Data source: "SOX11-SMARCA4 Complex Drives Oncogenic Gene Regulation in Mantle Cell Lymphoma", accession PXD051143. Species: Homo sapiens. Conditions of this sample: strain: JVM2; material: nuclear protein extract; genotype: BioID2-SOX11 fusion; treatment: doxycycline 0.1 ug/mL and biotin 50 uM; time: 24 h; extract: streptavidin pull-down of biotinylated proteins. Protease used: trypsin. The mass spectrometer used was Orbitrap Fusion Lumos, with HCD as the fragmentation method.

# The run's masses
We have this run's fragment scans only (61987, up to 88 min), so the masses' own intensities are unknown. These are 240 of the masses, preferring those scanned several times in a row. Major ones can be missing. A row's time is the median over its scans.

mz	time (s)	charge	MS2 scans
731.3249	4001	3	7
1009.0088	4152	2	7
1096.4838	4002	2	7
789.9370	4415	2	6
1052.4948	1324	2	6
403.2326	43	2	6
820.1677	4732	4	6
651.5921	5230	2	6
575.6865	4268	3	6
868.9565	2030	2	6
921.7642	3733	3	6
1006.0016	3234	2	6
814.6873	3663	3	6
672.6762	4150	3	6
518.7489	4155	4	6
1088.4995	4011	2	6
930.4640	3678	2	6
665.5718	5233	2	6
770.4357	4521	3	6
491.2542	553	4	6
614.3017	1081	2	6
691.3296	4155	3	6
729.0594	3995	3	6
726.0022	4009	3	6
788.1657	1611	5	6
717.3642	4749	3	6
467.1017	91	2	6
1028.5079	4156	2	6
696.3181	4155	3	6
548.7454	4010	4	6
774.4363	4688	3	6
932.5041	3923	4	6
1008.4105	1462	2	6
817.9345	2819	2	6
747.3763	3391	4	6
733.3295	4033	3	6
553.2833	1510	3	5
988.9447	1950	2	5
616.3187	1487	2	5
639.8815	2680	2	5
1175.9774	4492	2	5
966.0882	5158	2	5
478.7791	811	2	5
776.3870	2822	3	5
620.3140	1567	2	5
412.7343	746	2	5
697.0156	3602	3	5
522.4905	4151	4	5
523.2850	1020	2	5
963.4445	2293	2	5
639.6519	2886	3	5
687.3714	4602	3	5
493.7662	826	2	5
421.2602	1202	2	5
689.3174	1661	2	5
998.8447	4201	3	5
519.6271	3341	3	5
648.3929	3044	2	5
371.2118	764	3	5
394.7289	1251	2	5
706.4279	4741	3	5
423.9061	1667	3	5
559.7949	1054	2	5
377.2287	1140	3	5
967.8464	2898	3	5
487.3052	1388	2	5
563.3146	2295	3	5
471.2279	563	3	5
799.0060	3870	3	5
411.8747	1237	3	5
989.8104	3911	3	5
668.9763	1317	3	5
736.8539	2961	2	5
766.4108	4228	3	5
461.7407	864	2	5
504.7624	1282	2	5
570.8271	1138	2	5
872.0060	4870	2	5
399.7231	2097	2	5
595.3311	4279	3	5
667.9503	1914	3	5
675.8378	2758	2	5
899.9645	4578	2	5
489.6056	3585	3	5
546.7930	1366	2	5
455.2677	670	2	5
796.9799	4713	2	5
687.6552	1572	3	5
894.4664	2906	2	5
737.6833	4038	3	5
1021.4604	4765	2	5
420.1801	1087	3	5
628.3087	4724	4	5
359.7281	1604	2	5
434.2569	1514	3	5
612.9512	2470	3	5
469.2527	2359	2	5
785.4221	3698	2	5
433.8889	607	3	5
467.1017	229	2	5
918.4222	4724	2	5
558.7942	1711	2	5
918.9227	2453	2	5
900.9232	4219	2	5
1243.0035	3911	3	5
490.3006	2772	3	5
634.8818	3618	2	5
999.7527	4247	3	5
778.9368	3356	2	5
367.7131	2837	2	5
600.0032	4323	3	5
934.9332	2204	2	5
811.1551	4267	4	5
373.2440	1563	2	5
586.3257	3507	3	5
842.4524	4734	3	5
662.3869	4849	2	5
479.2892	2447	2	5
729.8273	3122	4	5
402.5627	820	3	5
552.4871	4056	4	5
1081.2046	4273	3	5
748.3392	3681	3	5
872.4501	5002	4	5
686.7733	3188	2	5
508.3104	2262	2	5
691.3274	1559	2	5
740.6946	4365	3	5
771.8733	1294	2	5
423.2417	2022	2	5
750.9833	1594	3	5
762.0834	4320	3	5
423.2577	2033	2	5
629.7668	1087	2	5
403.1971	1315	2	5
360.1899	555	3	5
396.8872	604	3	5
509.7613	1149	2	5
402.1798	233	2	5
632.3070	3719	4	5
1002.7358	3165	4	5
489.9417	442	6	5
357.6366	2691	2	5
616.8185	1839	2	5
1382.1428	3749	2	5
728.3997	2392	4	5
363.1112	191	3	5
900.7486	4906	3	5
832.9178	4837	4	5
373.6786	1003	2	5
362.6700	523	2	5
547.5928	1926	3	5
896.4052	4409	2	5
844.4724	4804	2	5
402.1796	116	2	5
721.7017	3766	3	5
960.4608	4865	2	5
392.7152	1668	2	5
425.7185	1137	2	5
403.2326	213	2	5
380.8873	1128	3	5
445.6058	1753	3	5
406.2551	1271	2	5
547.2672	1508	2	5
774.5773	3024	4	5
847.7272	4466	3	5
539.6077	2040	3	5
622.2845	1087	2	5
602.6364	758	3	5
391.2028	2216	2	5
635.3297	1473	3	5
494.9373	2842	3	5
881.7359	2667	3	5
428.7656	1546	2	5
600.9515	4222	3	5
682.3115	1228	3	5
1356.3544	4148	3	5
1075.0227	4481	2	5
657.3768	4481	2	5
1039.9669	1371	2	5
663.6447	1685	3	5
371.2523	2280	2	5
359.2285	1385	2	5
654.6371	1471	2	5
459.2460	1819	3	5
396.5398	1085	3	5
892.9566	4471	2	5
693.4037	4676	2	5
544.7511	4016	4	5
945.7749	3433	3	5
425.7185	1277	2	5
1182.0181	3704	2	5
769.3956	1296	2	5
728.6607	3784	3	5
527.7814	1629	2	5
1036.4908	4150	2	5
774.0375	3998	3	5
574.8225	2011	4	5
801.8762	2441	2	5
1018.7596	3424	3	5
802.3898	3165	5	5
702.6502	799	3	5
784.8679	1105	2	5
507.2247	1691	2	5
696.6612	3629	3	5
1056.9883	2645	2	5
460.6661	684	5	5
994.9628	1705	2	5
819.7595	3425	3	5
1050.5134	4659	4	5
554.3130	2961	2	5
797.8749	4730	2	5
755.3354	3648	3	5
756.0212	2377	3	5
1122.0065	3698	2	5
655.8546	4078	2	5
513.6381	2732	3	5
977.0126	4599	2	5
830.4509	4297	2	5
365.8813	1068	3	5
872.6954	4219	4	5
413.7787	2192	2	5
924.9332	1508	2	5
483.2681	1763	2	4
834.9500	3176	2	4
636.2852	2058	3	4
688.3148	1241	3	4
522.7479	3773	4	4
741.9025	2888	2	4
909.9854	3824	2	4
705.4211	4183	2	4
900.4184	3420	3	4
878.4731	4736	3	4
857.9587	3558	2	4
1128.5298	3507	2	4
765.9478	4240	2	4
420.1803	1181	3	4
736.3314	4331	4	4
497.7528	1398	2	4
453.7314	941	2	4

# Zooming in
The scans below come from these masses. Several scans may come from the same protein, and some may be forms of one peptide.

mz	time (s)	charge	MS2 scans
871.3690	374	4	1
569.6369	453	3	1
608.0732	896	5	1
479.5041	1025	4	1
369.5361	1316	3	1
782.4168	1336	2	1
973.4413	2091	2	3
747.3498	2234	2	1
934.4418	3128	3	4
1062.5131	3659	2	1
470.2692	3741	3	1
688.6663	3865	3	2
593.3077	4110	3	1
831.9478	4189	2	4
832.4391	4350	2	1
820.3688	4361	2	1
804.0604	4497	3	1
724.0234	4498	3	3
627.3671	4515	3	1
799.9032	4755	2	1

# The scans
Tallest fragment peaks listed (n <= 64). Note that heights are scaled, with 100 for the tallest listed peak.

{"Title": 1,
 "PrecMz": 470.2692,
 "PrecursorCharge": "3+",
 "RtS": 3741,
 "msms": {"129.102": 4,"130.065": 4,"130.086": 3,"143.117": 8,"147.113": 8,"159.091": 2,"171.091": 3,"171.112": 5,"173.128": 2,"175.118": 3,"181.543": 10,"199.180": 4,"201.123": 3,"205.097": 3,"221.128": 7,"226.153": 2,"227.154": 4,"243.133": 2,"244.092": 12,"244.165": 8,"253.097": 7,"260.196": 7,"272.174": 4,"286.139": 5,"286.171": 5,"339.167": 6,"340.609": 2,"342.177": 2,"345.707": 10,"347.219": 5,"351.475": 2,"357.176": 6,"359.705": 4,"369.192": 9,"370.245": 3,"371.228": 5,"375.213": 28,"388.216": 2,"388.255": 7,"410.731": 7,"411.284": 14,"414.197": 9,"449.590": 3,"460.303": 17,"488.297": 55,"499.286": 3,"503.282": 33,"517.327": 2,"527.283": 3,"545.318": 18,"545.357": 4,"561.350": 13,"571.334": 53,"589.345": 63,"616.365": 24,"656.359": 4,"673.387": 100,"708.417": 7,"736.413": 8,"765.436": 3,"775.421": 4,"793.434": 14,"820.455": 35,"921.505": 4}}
Matched peaks: 147.11 y1 +K, 260.20 y2 +I, 388.26 y3 +Q, 503.28 y4 +D, 616.37 y5 +L, 673.39 y6 +G, 820.46 y7 +F, 410.73 y7^2, 921.51 y8 +T, 375.21 b3 +RFA, 488.30 b4 +L, 589.35 b5 +T, 736.41 b6 +F, 793.43 b7 +G, 129.10 y1-18, 130.09 y1-17, 370.25 y3-18, 371.23 y3-17, 656.36 y6-17, 571.33 b5-18, 359.71 b6-18^2, 775.42 b7-18, 388.22 b7-18^2, 347.22 a3, 460.30 a4, 561.35 a5, 708.42 a6, 765.44 a7, 143.12 int(GL-28), 171.11 int(GL), 205.10 int(FG), 244.09 int(DQ), 286.14 int(GLD), 357.18 int(LDQ), 414.20 int(GLDQ)
Ranking: {"RFALTFGLDQIK": "50%", "RFALTFGLDQLK": "50%"}
Protein: Cohesin subunit SA-2 (STAG2, Q8N3U4) (or a close relative)

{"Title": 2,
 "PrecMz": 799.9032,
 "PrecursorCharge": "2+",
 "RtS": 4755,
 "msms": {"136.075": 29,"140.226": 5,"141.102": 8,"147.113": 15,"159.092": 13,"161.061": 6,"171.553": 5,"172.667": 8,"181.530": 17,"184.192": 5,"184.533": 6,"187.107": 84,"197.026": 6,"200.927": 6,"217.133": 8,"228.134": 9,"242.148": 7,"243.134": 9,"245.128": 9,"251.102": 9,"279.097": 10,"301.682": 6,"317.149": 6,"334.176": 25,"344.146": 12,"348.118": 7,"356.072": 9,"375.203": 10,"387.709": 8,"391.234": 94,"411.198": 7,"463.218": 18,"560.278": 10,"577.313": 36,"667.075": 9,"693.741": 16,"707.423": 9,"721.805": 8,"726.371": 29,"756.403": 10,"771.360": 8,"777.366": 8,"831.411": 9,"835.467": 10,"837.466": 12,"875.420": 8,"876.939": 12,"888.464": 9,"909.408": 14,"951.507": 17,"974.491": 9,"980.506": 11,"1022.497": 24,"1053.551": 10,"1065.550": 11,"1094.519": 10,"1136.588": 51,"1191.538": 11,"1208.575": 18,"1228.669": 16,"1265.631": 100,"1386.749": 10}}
Matched peaks: 147.11 y1 +K, 391.23 y3 +PF, 577.31 y4 +W, 837.47 y6 +FL, 951.51 y7 +N, 1065.55 y8 +N, 1136.59 y9 +A, 1265.63 y10 +E, 726.37 y11^2 +K[Carboxymethyl], 334.18 b2 +FK[Carboxymethyl], 463.22 b3 +E, 909.41 b7, 1022.50 b8 +L, 1208.58 b9 +W, 317.15 b2-17, 1191.54 b9-17, 217.13 int(PF-28), 245.13 int(PF), 375.20 int(NFL), 159.09 imm(W)
Ranking: {"FK[Carboxymethyl]EANNFLWPFK": "75%", "anything else": "25%"}
Protein: Large ribosomal subunit protein uL30 (RPL7, P18124), if the peptide is right

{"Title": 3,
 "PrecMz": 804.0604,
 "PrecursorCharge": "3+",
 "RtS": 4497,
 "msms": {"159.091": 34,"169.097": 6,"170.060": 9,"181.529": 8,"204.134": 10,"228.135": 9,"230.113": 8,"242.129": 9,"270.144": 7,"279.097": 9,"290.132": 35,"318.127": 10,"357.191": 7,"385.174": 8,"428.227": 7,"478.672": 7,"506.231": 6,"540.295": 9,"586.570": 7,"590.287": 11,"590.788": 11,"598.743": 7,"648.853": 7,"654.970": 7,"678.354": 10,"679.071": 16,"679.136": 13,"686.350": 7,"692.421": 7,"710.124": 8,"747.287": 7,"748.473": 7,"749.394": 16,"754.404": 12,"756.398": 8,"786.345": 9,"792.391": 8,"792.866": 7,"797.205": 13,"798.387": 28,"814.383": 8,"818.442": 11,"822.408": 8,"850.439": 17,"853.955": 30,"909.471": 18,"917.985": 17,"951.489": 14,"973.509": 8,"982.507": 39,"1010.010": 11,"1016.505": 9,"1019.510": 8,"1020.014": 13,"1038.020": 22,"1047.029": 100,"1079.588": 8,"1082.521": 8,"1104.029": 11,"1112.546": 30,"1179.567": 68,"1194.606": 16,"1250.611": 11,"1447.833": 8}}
Matched peaks: 204.13 y2 +GK, 678.35 y6, 749.39 y7 +A, 850.44 y8 +T, 951.49 y9 +T, 1079.59 y10 +K, 540.30 y10^2, 1194.61 y11 +D, 754.40 y14^2 +SLI, 818.44 y15^2 +Q, 853.96 y16^2 +A, 917.99 y17^2 +Q, 982.51 y18^2 +E, 1047.03 y19^2 +E, 1112.55 y20^2 +M, 318.13 b2 +WM, 1104.03 b19^2, 590.29 y5-17, 909.47 y17-17^2, 973.51 y18-18^2, 1038.02 y19-18^2, 290.13 a2, 798.39 p-17^3, 159.09 imm(W)
Ranking: {"WMEEQAQSLIDKTTAAFQQGK": "99%"}
Protein: U1 small nuclear ribonucleoprotein C (SNRPC, P09234)

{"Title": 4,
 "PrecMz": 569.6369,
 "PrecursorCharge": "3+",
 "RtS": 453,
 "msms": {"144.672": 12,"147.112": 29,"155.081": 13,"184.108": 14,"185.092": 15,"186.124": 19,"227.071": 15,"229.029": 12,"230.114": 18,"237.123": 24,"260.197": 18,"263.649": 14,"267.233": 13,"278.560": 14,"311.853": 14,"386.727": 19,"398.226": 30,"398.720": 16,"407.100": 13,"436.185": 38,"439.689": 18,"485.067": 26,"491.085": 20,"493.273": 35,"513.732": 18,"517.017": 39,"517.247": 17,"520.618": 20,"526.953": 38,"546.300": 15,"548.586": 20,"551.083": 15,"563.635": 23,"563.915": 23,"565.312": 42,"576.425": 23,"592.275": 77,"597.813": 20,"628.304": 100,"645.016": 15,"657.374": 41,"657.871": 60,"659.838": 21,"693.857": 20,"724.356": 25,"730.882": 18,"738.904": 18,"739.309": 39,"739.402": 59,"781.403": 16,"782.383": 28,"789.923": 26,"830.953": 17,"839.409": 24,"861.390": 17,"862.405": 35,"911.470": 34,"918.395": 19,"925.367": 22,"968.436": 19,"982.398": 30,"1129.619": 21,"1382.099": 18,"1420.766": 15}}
Matched peaks: 147.11 y1 +K, 260.20 y2 +L, 398.72 y7^2, 1129.62 y10 +PVH, 565.31 y10^2, 657.87 y12^2 +GK, 739.40 y13^2 +Y, 493.27 y13^3, 789.92 y14^2 +T, 526.95 y14^3, 230.11 b3 +GAT, 911.47 b9, 659.84 b13^2, 724.36 b14^2 +Q[Deamidated], 730.88 y13-17^2, 781.40 y14-17^2, 563.64 p-18^3
Ranking: {"GATYGKPVHHGVNQ[Deamidated]LK": "80%", "GATYGKPVHHGVN[Deamidated]QLK": "15%"}
Protein: Large ribosomal subunit protein eL15 (RPL15, P61313)

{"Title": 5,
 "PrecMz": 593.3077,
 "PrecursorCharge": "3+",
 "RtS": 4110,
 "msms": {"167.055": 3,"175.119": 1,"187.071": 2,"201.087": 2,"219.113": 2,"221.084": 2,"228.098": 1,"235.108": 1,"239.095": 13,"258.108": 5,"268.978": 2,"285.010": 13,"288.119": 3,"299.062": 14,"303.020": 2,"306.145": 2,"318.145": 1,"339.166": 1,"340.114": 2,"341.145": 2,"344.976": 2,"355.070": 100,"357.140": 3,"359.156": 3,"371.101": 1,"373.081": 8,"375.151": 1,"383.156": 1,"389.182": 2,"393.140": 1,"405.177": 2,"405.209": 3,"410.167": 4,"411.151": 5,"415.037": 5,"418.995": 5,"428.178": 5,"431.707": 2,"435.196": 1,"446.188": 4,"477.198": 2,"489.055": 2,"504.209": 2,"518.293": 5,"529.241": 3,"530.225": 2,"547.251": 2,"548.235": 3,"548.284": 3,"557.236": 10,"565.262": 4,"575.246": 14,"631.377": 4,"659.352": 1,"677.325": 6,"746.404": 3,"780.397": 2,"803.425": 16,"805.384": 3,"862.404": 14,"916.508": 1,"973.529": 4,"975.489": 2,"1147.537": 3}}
Matched peaks: 175.12 y1 +R, 405.21 y3 +TE, 518.29 y4 +L, 631.38 y5 +L, 746.40 y6 +D, 803.43 y7 +G, 916.51 y8 +L, 973.53 y9 +G, 435.20 b3 +RYD, 548.28 b4 +L, 677.33 b5 +E, 339.17 b5^2, 805.38 b6 +Q, 862.40 b7 +G, 431.71 b7^2, 975.49 b8 +L, 1147.54 b10 +GD, 565.26 b10-18^2
Ranking: {"RYDLEQGLGDLLTER": "99%"}
Protein: E3 ubiquitin-protein ligase BRE1A (RNF20, Q5VTR2)

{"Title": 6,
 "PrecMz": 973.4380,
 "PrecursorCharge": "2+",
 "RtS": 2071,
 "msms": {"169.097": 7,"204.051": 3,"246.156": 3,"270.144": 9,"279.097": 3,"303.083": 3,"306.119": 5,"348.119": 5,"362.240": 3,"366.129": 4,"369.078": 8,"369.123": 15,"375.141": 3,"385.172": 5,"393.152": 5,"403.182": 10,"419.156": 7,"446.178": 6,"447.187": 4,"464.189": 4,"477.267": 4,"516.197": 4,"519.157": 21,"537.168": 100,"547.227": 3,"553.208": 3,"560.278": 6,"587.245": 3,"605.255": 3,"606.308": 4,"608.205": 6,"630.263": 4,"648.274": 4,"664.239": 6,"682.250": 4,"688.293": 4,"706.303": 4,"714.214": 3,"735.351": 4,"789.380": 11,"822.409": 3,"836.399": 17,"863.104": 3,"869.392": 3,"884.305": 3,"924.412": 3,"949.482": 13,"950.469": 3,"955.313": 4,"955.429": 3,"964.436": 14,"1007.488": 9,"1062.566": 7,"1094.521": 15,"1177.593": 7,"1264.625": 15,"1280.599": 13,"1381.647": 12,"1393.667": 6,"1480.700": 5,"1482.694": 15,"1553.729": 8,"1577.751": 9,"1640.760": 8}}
Matched peaks: 362.24 y3 +KSK, 477.27 y4 +D, 606.31 y5 +E, 735.35 y6 +E, 836.40 y7 +T, 949.48 y8 +I, 1062.57 y9 +I, 1177.59 y10 +D, 1264.63 y11 +S, 1393.67 y12 +E, 1480.70 y13 +S, 1577.75 y14 +P, 789.38 y14^2, 869.39 y15^2 +C[Carbamidomethyl], 369.12 b3 +[Gln->pyro-Glu]-QPC[Carbamidomethyl], 553.21 b5 +PS, 682.25 b6 +E, 884.31 b8 +SD, 664.24 b6-18, 964.44 p-18^2, 516.20 int(PSESD)
Ranking: {"[Gln->pyro-Glu]-QPC[Carbamidomethyl]PSESDIITEEDKSK": "99%"}
Protein: PC4 and SFRS1-interacting protein (PSIP1, O75475)

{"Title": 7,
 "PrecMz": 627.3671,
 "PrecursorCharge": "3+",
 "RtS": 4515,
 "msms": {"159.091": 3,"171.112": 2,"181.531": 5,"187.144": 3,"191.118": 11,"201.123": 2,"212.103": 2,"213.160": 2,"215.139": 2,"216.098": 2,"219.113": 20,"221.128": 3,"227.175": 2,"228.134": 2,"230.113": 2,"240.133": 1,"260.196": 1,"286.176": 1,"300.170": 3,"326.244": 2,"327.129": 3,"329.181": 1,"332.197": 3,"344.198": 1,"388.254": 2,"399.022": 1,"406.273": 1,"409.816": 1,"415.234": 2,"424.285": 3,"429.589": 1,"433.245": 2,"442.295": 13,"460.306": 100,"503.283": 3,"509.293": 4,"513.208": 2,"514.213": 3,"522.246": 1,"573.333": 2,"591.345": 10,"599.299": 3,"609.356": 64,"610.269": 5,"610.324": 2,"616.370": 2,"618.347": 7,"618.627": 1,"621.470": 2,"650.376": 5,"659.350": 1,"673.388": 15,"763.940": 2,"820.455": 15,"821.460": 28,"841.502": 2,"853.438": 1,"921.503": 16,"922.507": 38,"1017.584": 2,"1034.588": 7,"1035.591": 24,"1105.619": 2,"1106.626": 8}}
Matched peaks: 260.20 y2 +LK, 388.25 y3 +Q, 503.28 y4 +D, 616.37 y5 +L, 673.39 y6 +G, 820.46 y7 +F, 921.50 y8 +T, 1034.59 y9 +L, 1105.62 y10 +A, 300.17 y5-17^2, 215.14 a2, 286.18 a3, 332.20 int(FAL), 433.25 int(FALT), 821.46 y7 isotope, 922.51 y8 isotope, 1035.59 y9 isotope, 1106.63 y10 isotope
Ranking: {"ELARRFALTFGLDQLK picked at isotope +2": "90%"}
Protein: Cohesin subunit SA-2 (STAG2, Q8N3U4) (or a close relative)

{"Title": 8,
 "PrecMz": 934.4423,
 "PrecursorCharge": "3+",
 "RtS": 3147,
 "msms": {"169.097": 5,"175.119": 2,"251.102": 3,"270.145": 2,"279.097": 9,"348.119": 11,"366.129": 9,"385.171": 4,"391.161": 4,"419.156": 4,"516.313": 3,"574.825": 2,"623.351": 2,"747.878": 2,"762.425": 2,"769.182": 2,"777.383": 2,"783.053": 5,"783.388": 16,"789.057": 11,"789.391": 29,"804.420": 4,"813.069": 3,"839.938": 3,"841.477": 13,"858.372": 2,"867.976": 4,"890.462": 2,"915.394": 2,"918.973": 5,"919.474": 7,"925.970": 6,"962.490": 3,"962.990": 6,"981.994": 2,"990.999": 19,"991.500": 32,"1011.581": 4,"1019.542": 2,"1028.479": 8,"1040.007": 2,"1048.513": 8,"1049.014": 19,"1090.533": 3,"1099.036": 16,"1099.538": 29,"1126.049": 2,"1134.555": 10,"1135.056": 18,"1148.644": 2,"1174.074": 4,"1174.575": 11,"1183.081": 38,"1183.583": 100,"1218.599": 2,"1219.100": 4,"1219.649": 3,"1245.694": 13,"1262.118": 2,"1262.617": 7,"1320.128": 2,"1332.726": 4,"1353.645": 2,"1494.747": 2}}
Matched peaks: -
Ranking: none found
Seems to contain ions of: GTSYQSPHGIPIDLLDR [z=2] - 175.12 y1, 516.31 y4, 841.48 y7, 858.37 b8, 915.39 b9, 1011.58 y9, 1028.48 b10, 1148.64 y10, 1245.69 y11, 1332.73 y12, 1353.65 b13

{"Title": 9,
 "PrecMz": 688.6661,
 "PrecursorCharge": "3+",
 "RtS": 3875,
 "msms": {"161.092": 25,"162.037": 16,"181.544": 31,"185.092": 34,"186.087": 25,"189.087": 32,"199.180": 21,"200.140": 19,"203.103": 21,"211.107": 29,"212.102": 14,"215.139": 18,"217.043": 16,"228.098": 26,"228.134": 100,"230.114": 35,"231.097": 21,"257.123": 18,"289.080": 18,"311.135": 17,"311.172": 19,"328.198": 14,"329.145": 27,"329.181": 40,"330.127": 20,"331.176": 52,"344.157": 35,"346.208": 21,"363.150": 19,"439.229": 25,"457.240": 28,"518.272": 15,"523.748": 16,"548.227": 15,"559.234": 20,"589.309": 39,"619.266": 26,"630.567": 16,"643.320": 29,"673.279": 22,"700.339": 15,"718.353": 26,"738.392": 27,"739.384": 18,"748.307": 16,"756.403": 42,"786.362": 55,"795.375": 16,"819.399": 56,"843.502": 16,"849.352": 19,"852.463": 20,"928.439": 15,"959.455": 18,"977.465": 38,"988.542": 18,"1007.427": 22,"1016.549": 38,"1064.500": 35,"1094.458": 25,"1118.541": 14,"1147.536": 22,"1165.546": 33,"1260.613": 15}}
Matched peaks: -
Ranking: unknown

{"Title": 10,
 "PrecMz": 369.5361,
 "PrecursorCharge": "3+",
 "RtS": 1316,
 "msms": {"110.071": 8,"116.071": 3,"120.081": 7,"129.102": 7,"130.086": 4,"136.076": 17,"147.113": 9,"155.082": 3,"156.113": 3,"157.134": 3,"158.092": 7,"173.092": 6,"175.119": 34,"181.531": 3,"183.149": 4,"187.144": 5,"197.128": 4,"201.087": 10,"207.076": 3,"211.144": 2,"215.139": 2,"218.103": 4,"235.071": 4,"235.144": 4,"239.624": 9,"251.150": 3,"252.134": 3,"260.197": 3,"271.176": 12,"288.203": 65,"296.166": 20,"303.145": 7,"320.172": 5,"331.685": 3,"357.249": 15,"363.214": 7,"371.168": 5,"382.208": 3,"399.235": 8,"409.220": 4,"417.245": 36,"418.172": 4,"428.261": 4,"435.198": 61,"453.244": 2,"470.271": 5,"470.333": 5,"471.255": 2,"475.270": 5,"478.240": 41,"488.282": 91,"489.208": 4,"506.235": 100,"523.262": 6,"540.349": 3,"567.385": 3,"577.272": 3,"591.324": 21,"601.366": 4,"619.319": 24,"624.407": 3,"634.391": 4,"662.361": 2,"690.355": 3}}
Matched peaks: 175.12 y1 +R, 288.20 y2 +I, 417.25 y3 +E, 488.28 y4 +A, 601.37 y5 +I, 320.17 b2 +YR, 435.20 b3 +D, 218.10 b3^2, 506.24 b4 +A, 619.32 b5 +I, 690.36 b6 +A, 158.09 y1-17, 271.18 y2-17, 399.24 y3-18, 470.27 y4-18, 471.26 y4-17, 303.15 b2-17, 418.17 b3-17, 489.21 b4-17, 478.24 a4, 591.32 a5, 662.36 a6, 173.09 int(AE-28), 201.09 int(AE), 136.08 imm(Y)
Ranking: {"YRDAIAEIR": "99%"}
Protein: Cohesin subunit SA-2 (STAG2, Q8N3U4) (or a close relative)

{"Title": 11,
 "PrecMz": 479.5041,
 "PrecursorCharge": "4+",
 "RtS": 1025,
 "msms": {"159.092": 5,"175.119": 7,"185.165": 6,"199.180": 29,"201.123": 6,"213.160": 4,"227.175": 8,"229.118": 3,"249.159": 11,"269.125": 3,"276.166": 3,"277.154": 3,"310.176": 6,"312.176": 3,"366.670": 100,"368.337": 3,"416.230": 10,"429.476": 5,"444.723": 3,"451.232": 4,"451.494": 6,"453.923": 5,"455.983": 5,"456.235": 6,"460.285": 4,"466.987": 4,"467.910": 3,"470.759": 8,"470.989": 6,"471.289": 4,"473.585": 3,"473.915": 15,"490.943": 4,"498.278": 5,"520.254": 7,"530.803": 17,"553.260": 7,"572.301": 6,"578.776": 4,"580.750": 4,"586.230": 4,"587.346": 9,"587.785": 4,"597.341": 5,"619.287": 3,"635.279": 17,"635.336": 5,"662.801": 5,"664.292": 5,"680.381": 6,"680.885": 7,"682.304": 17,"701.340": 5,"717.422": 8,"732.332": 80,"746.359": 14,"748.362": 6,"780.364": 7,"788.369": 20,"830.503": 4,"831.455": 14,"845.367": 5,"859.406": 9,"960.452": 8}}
Matched peaks: 175.12 y1 +R, 312.18 y2 +H, 498.28 y3 +K[Carboxymethyl], 635.34 y4 +H, 831.46 y6 +PV, 416.23 y6^2, 530.80 y8^2 +TK, 587.35 y9^2 +I, 680.38 y10^2 +W, 453.92 y10^3, 159.09 imm(W), 680.89 y10^2 isotope
Ranking: {"NPDTQWITKPVHK[Carboxymethyl]HR": "40%", "anything else": "60%"}
Protein: Large ribosomal subunit protein eL15 (RPL15, P61313), if the peptide is right

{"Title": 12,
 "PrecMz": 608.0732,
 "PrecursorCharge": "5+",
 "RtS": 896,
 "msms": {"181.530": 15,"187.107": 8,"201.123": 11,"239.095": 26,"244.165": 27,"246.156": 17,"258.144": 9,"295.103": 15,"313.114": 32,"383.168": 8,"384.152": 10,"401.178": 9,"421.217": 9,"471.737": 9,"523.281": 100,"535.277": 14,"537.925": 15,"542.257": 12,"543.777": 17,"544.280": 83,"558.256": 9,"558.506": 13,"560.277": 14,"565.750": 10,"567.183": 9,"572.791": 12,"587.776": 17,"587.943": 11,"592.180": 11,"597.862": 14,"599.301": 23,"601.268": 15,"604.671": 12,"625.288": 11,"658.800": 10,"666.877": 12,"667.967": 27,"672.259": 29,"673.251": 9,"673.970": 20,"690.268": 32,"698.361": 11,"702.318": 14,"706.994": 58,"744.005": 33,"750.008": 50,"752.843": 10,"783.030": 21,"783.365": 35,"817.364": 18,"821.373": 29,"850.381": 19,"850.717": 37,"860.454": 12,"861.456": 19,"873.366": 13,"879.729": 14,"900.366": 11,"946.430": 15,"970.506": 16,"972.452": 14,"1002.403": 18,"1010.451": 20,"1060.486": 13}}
Matched peaks: 542.26 y4, 873.37 y7 +DTD, 1002.40 y8 +E, 565.75 y9^2 +K, 658.80 y11^2 +VS, 752.84 y13^2 +TS, 587.94 y15^3 +KE, 1010.45 y17^2 +EE, 673.97 y17^3, 706.99 y18^3 +V, 750.01 y19^3 +E, 783.03 y20^3 +V, 821.37 y21^3 +D, 850.38 y22^3 +S, 401.18 b4, 690.27 b7 +SSD, 702.32 b13^2, 817.36 b15^2 +ET, 258.14 y2-18, 313.11 b3-17, 383.17 b4-18, 384.15 b4-17, 672.26 b7-18, 900.37 b9-18, 604.67 p-17^5, 783.37 y20^3 isotope, 850.72 y22^3 isotope
Ranking: {"QSNASSDVEVEEKETSVSKEDTDHEEK": "99%"}
Protein: PC4 and SFRS1-interacting protein (PSIP1, O75475)

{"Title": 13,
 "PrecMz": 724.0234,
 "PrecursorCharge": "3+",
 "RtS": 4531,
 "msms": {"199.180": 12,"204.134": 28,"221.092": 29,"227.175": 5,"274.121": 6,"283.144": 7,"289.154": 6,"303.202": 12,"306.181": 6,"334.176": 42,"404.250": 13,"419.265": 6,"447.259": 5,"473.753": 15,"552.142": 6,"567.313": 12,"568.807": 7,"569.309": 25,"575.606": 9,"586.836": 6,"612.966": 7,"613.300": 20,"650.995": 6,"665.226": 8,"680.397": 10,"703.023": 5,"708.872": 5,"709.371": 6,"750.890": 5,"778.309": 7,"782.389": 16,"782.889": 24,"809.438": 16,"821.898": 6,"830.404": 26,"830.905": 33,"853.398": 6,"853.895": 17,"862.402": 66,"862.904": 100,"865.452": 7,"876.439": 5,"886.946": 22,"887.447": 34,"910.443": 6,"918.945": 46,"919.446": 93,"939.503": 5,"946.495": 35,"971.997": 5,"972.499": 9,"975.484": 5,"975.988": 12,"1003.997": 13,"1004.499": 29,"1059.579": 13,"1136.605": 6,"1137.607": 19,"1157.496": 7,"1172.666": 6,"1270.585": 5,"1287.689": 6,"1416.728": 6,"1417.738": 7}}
Matched peaks: 204.13 y2 +GK, 303.20 y3 +V, 404.25 y4 +T, 567.31 y5 +Y, 680.40 y6 +I, 809.44 y7 +E, 946.50 y8 +H, 473.75 y8^2, 1059.58 y9 +I, 1172.67 y10 +L, 586.84 y10^2, 1287.69 y11 +D, 1416.73 y12 +E, 708.87 y12^2, 782.39 y13^2 +M[Oxidation], 862.40 y14^2 +C[Carbamidomethyl], 918.95 y15^2 +I, 612.97 y15^3, 975.48 y16^2 +I, 1004.00 y17^2 +G, 221.09 b2 +YG, 334.18 b3 +I, 447.26 b4 +I, 830.40 y14-64^2, 853.40 y14-18^2, 853.90 y14-17^2, 886.95 y15-64^2, 972.00 y17-64^2, 306.18 a3, 419.27 a4, 199.18 int(II-28), 227.18 int(II), 274.12 int(IC[Carbamidomethyl]), 552.14 int(C[Carbamidomethyl]M[Oxidation]ED), 709.37 y12^2 isotope, 782.89 y13^2 isotope, 830.91 y14-64^2 isotope, 862.90 y14^2 isotope, 887.45 y15-64^2 isotope, 919.45 y15^2 isotope, 972.50 y17-64^2 isotope, 975.99 y16^2 isotope, 1004.50 y17^2 isotope, 1417.74 y12 isotope
Ranking: {"YGIIC[Carbamidomethyl]M[Oxidation]EDLIHEIYTVGK": "99%"}
Protein: Large ribosomal subunit protein uL30 (RPL7, P18124)

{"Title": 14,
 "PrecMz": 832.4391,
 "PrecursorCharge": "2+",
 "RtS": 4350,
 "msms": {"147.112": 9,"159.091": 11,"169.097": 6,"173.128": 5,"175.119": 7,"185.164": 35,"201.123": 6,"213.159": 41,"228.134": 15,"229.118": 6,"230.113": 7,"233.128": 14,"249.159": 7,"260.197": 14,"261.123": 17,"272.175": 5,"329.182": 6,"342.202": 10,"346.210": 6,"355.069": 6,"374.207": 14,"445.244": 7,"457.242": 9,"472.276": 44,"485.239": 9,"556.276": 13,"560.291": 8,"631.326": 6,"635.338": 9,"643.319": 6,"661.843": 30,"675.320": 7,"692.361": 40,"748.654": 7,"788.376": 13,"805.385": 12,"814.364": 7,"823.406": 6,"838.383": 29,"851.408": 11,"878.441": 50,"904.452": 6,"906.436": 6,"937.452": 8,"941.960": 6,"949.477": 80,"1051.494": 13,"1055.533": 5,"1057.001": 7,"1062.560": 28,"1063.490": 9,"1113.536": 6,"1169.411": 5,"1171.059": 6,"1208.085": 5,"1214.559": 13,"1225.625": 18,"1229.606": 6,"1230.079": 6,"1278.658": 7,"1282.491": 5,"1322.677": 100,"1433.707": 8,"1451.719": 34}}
Matched peaks: 147.11 y1 +K, 260.20 y2 +L, 472.28 y4 +PN[Deamidated], 635.34 y5 +Y, 692.36 y6 +G, 878.44 y7 +W, 949.48 y8 +A, 1062.56 y9 +I, 1225.63 y10 +Y, 1322.68 y11 +P, 661.84 y11^2, 1451.72 y12 +E, 213.16 b2 +IV, 342.20 b3 +E, 1433.71 y12-18, 185.16 a2, 201.12 int(VE-28), 229.12 int(VE), 233.13 int(PY-28), 261.12 int(PY), 374.21 int(PYI), 445.24 int(PYIA), 631.33 int(PYIAW), 159.09 imm(W)
Ranking: {"IVEPYIAWGYPN[Deamidated]LK": "98%"}
Protein: Large ribosomal subunit protein uL30 (RPL7, P18124)

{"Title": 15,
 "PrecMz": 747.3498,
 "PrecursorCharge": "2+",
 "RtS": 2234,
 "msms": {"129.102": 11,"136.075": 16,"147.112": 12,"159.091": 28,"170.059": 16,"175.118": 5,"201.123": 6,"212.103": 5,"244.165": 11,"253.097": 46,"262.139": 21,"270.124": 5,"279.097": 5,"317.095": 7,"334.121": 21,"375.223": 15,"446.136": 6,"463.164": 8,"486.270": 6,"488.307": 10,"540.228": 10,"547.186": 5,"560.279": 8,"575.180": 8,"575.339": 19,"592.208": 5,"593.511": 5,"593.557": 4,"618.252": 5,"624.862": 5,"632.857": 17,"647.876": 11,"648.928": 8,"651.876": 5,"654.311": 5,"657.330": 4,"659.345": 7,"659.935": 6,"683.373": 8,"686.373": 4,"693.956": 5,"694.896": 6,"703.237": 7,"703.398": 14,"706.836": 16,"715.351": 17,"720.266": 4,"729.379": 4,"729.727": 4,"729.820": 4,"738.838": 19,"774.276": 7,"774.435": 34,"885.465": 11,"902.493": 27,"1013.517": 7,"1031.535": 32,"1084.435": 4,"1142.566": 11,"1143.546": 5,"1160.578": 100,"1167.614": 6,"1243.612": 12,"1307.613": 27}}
Matched peaks: 147.11 y1 +K, 262.14 y2 +D, 375.22 y3 +I, 488.31 y4 +L, 575.34 y5 +S, 703.40 y6 +Q, 774.44 y7 +A, 902.49 y8 +Q, 1031.54 y9 +E, 1160.58 y10 +E, 1307.61 y11 +M[Oxidation], 654.31 y11^2, 334.12 b2 +WM[Oxidation], 463.16 b3 +E, 592.21 b4 +E, 720.27 b5 +Q, 129.10 y1-18, 686.37 y6-17, 885.47 y8-17, 1013.52 y9-18, 1142.57 y10-18, 1143.55 y10-17, 1243.61 y11-64, 270.12 b2-64, 703.24 b5-17, 774.28 b6-17, 715.35 p-64^2, 738.84 p-17^2, 201.12 int(SL), 159.09 imm(W)
Ranking: {"WM[Oxidation]EEQAQSLIDK": "99%"}
Protein: U1 small nuclear ribonucleoprotein C (SNRPC, P09234)

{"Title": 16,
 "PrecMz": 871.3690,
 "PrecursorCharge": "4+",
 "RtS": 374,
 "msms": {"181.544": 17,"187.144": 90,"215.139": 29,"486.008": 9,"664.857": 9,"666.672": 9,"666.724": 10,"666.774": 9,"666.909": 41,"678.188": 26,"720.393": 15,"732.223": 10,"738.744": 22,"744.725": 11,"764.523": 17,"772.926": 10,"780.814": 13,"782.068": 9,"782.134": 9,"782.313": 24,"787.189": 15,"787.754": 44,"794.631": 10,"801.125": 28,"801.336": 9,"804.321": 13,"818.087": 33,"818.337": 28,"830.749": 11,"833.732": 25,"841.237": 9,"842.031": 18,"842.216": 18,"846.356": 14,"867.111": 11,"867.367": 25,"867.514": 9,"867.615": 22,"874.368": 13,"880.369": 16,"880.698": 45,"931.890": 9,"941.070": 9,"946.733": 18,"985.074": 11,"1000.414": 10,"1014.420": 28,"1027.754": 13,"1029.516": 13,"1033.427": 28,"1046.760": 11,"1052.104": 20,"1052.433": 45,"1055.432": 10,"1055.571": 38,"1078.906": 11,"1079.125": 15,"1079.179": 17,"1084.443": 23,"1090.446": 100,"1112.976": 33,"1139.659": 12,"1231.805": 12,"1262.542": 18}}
Matched peaks: 1029.52 y9, 874.37 y16^2, 931.89 y17^2 +N[Deamidated], 1000.41 y18^2 +H, 1112.98 y20^2 +PQ, 1262.54 y23^2 +GNQ, 842.03 y23^3, 880.37 y24^3 +D, 946.73 y26^3 +AQ, 985.07 y27^3 +D, 1052.10 y30^3 +GGS, 215.14 b2 +TL, 1079.13 b31^3, 1055.43 y19-18^2, 187.14 a2, 867.11 p-17^4, 867.37 p-17^4 isotope, 867.62 p-17^4 2nd isotope, 880.70 y24^3 isotope, 1052.43 y30^3 isotope
Ranking: {"TLNGGSDAQDGNQPQHN[Deamidated]GESNEDSKDNHEASTK": "65%", "TLNGGSDAQDGNQPQHNGESN[Deamidated]EDSKDNHEASTK": "10%", "anything else": "25%"}
Protein: PC4 and SFRS1-interacting protein (PSIP1, O75475), if the peptide is right

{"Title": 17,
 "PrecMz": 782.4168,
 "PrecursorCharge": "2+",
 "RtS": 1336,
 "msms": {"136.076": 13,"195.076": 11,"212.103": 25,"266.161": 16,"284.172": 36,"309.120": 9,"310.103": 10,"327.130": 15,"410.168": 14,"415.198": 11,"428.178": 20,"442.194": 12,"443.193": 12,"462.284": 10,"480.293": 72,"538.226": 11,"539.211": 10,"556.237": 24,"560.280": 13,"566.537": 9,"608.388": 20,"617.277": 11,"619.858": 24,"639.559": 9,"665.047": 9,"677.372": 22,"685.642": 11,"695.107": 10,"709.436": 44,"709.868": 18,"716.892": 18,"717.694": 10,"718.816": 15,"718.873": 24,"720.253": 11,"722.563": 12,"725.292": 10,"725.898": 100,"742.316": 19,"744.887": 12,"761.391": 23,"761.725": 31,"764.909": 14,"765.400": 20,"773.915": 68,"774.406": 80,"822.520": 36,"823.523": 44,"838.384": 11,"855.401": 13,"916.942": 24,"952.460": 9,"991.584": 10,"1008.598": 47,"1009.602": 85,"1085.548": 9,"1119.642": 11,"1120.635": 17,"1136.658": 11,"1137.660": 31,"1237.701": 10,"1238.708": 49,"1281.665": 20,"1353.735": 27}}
Matched peaks: 284.17 y2 +HK, 480.29 y4 +PV, 608.39 y5 +K, 709.44 y6 +T, 822.52 y7 +I, 1008.60 y8 +W, 1136.66 y9 +Q, 1237.70 y10 +T, 212.10 b2 +NP, 327.13 b3 +D, 428.18 b4 +T, 556.24 b5 +Q, 742.32 b6 +W, 855.40 b7 +I, 266.16 y2-18, 462.28 y4-18, 195.08 b2-17, 309.12 b3-18, 310.10 b3-17, 410.17 b4-18, 538.23 b5-18, 539.21 b5-17, 725.29 b6-17, 442.19 int(PDTQ)
Ranking: {"NPDTQWITKPVHK": "99%"}
Protein: Large ribosomal subunit protein eL15 (RPL15, P61313)

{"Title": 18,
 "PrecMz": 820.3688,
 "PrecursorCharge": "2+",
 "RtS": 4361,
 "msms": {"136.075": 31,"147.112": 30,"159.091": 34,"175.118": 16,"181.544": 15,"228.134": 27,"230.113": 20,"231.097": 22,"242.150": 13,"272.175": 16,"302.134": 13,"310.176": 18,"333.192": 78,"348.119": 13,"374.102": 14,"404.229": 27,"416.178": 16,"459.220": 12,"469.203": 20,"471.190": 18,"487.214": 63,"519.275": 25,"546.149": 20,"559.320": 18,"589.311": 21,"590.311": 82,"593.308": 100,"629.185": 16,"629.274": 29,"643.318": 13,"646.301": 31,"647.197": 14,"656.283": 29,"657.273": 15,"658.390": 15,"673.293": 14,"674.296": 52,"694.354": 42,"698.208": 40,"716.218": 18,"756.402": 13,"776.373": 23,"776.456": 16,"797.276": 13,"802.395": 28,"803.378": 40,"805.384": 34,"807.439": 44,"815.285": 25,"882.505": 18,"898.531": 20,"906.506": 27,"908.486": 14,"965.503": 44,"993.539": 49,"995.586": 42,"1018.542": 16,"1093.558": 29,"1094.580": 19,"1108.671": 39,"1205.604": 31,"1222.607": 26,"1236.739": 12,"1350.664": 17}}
Matched peaks: 147.11 y1 +K, 310.18 y2 +Y, 593.31 y4 +PW, 694.35 y5 +T, 807.44 y6 +L, 906.51 y7 +V, 993.54 y8 +S, 1094.58 y9 +T, 374.10 b3 +C[Pyro-carbamidomethyl]ET, 546.15 b5 +DG, 647.20 b6 +T, 1350.66 y12-17, 629.19 b6-18, 716.22 b7-18, 815.29 b8-18, 136.08 imm(Y), 159.09 imm(W)
Ranking: {"C[Pyro-carbamidomethyl]ETDGTSVLTPWYK": "70%", "anything else": "30%"}
Protein: Nuclear cap-binding protein subunit 1 (NCBP1, Q09161), if the peptide is right

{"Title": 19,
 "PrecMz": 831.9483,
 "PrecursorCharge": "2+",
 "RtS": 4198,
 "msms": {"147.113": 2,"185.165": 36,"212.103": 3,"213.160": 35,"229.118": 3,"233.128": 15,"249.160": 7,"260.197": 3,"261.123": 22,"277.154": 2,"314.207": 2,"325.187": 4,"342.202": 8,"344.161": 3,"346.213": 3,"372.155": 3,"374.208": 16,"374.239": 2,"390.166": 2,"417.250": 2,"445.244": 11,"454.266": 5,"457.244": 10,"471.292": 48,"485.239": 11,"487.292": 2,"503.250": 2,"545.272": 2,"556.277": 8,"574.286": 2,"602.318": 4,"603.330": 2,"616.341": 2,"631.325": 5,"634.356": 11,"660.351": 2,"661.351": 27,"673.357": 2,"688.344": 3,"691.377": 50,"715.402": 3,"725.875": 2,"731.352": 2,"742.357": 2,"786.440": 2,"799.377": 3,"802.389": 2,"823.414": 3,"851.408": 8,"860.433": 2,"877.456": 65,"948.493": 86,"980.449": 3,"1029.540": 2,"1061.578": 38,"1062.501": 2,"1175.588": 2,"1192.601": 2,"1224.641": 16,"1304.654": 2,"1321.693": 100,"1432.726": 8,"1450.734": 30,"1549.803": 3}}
Relative to scan 14, the neutral mass is about 0.98 Da lighter. The peaks in common include that scan's b2, b3, y1 and y2. Shifted by that mass: that scan's y4 to 471.29, y5 to 634.36, y6 to 691.38, y7 to 877.46, y8 to 948.49.
Matched peaks: 147.11 y1 +K, 260.20 y2 +L, 374.24 y3 +N, 471.29 y4 +P, 634.36 y5 +Y, 691.38 y6 +G, 877.46 y7 +W, 948.49 y8 +A, 1061.58 y9 +I, 1224.64 y10 +Y, 1321.69 y11 +P, 661.35 y11^2, 1450.73 y12 +E, 725.88 y12^2, 1549.80 y13 +V, 213.16 b2 +IV, 342.20 b3 +E, 602.32 b5 +PY, 715.40 b6 +I, 786.44 b7 +A, 1029.54 b9 +WG, 1192.60 b10 +Y, 454.27 y4-17, 860.43 y7-17, 1432.73 y12-18, 185.17 a2, 314.21 a3, 212.10 int(PN), 229.12 int(VE), 233.13 int(PY-28), 249.16 int(YI-28), 261.12 int(PY), 277.15 int(YI), 325.19 int(PNL), 372.16 int(EPY-18), 374.21 int(PYI), 390.17 int(EPY), 445.24 int(PYIA), 503.25 int(EPYI), 631.33 int(PYIAW), 688.34 int(PYIAWG)
Ranking: {"IVEPYIAWGYPNLK": "99%"}
Protein: Large ribosomal subunit protein uL30 (RPL7, P18124)

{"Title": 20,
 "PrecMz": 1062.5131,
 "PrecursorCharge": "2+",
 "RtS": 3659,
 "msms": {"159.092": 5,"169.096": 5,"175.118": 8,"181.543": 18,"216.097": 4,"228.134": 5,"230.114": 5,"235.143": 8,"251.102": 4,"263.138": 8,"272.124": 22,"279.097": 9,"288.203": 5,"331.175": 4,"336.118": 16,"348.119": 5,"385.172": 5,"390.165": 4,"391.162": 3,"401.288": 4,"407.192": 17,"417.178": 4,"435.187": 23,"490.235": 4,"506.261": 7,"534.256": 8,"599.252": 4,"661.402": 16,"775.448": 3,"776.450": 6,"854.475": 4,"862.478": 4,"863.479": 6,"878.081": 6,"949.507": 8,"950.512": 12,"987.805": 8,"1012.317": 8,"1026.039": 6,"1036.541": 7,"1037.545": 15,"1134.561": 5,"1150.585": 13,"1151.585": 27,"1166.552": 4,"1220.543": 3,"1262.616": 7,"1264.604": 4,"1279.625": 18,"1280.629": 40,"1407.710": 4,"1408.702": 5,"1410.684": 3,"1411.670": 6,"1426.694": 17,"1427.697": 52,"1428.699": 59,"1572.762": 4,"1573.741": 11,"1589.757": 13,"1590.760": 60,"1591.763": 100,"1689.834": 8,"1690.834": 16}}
Matched peaks: -
Ranking: no peptide assigned
Seems to contain ions of: VGDYVYFENSSSNPYLIR [z=2] - 175.12 y1, 272.12 b3, 288.20 y2, 401.29 y3, 435.19 b4, 534.26 b5, 661.40 y5, 775.45 y6, 862.48 y7, 949.51 y8, 1036.54 y9, 1150.59 y10, 1279.63 y11, 1426.69 y12, 1589.76 y13

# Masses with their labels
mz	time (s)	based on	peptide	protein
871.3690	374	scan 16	TLNGGSDAQDGNQPQHN[Deamidated]GESNEDSKDNHEASTK (uncertain)	PSIP1, if the peptide is right
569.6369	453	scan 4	GATYGKPVHHGVNQ[Deamidated]LK (site uncertain)	RPL15
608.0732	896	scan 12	QSNASSDVEVEEKETSVSKEDTDHEEK	PSIP1
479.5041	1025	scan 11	NPDTQWITKPVHK[Carboxymethyl]HR (only a guess)	RPL15, if the peptide is right
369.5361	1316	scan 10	YRDAIAEIR	STAG2 (or a close relative)
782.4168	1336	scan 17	NPDTQWITKPVHK	RPL15
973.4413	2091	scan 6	[Gln->pyro-Glu]-QPC[Carbamidomethyl]PSESDIITEEDKSK	PSIP1
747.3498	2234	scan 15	WM[Oxidation]EEQAQSLIDK	SNRPC
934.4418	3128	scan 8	unassigned	-
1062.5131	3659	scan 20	unassigned	-
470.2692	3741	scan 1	RFALTFGLDQIK (I or L uncertain)	STAG2 (or a close relative)
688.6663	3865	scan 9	unassigned	-
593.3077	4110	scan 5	RYDLEQGLGDLLTER	RNF20
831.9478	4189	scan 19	IVEPYIAWGYPNLK	RPL7
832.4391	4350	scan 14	IVEPYIAWGYPN[Deamidated]LK	RPL7
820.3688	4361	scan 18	C[Pyro-carbamidomethyl]ETDGTSVLTPWYK (uncertain)	NCBP1, if the peptide is right
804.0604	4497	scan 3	WMEEQAQSLIDKTTAAFQQGK	SNRPC
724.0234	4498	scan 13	YGIIC[Carbamidomethyl]M[Oxidation]EDLIHEIYTVGK	RPL7
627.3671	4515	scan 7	ELARRFALTFGLDQLK picked at isotope +2	STAG2 (or a close relative)
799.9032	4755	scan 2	FK[Carboxymethyl]EANNFLWPFK (uncertain)	RPL7, if the peptide is right

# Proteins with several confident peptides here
- Scans 1, 7 and 10: 3 peptides of Cohesin subunit SA-2 (STAG2, Q8N3U4). These scans cover residues 297-305 and 950-965 of its 1231 residues. Each could also come from a close relative.
- Scans 3 and 15: 2 peptides of U1 small nuclear ribonucleoprotein C (SNRPC, P09234). These scans cover residues 41-61 of its 159 residues.
- Scans 4 and 17: 2 peptides of Large ribosomal subunit protein eL15 (RPL15, P61313). These scans cover residues 78-93 and 145-157 of its 204 residues. Scan 11 may belong here too.
- Scans 6 and 12: 2 peptides of PC4 and SFRS1-interacting protein (PSIP1, O75475). These scans cover residues 101-127 and 202-218 of its 530 residues. Scan 16 may belong here too.
- Scans 13, 14 and 19: 2 peptides of Large ribosomal subunit protein uL30 (RPL7, P18124). These scans cover residues 135-148 and 182-199 of its 248 residues. Scan 2 may belong here too.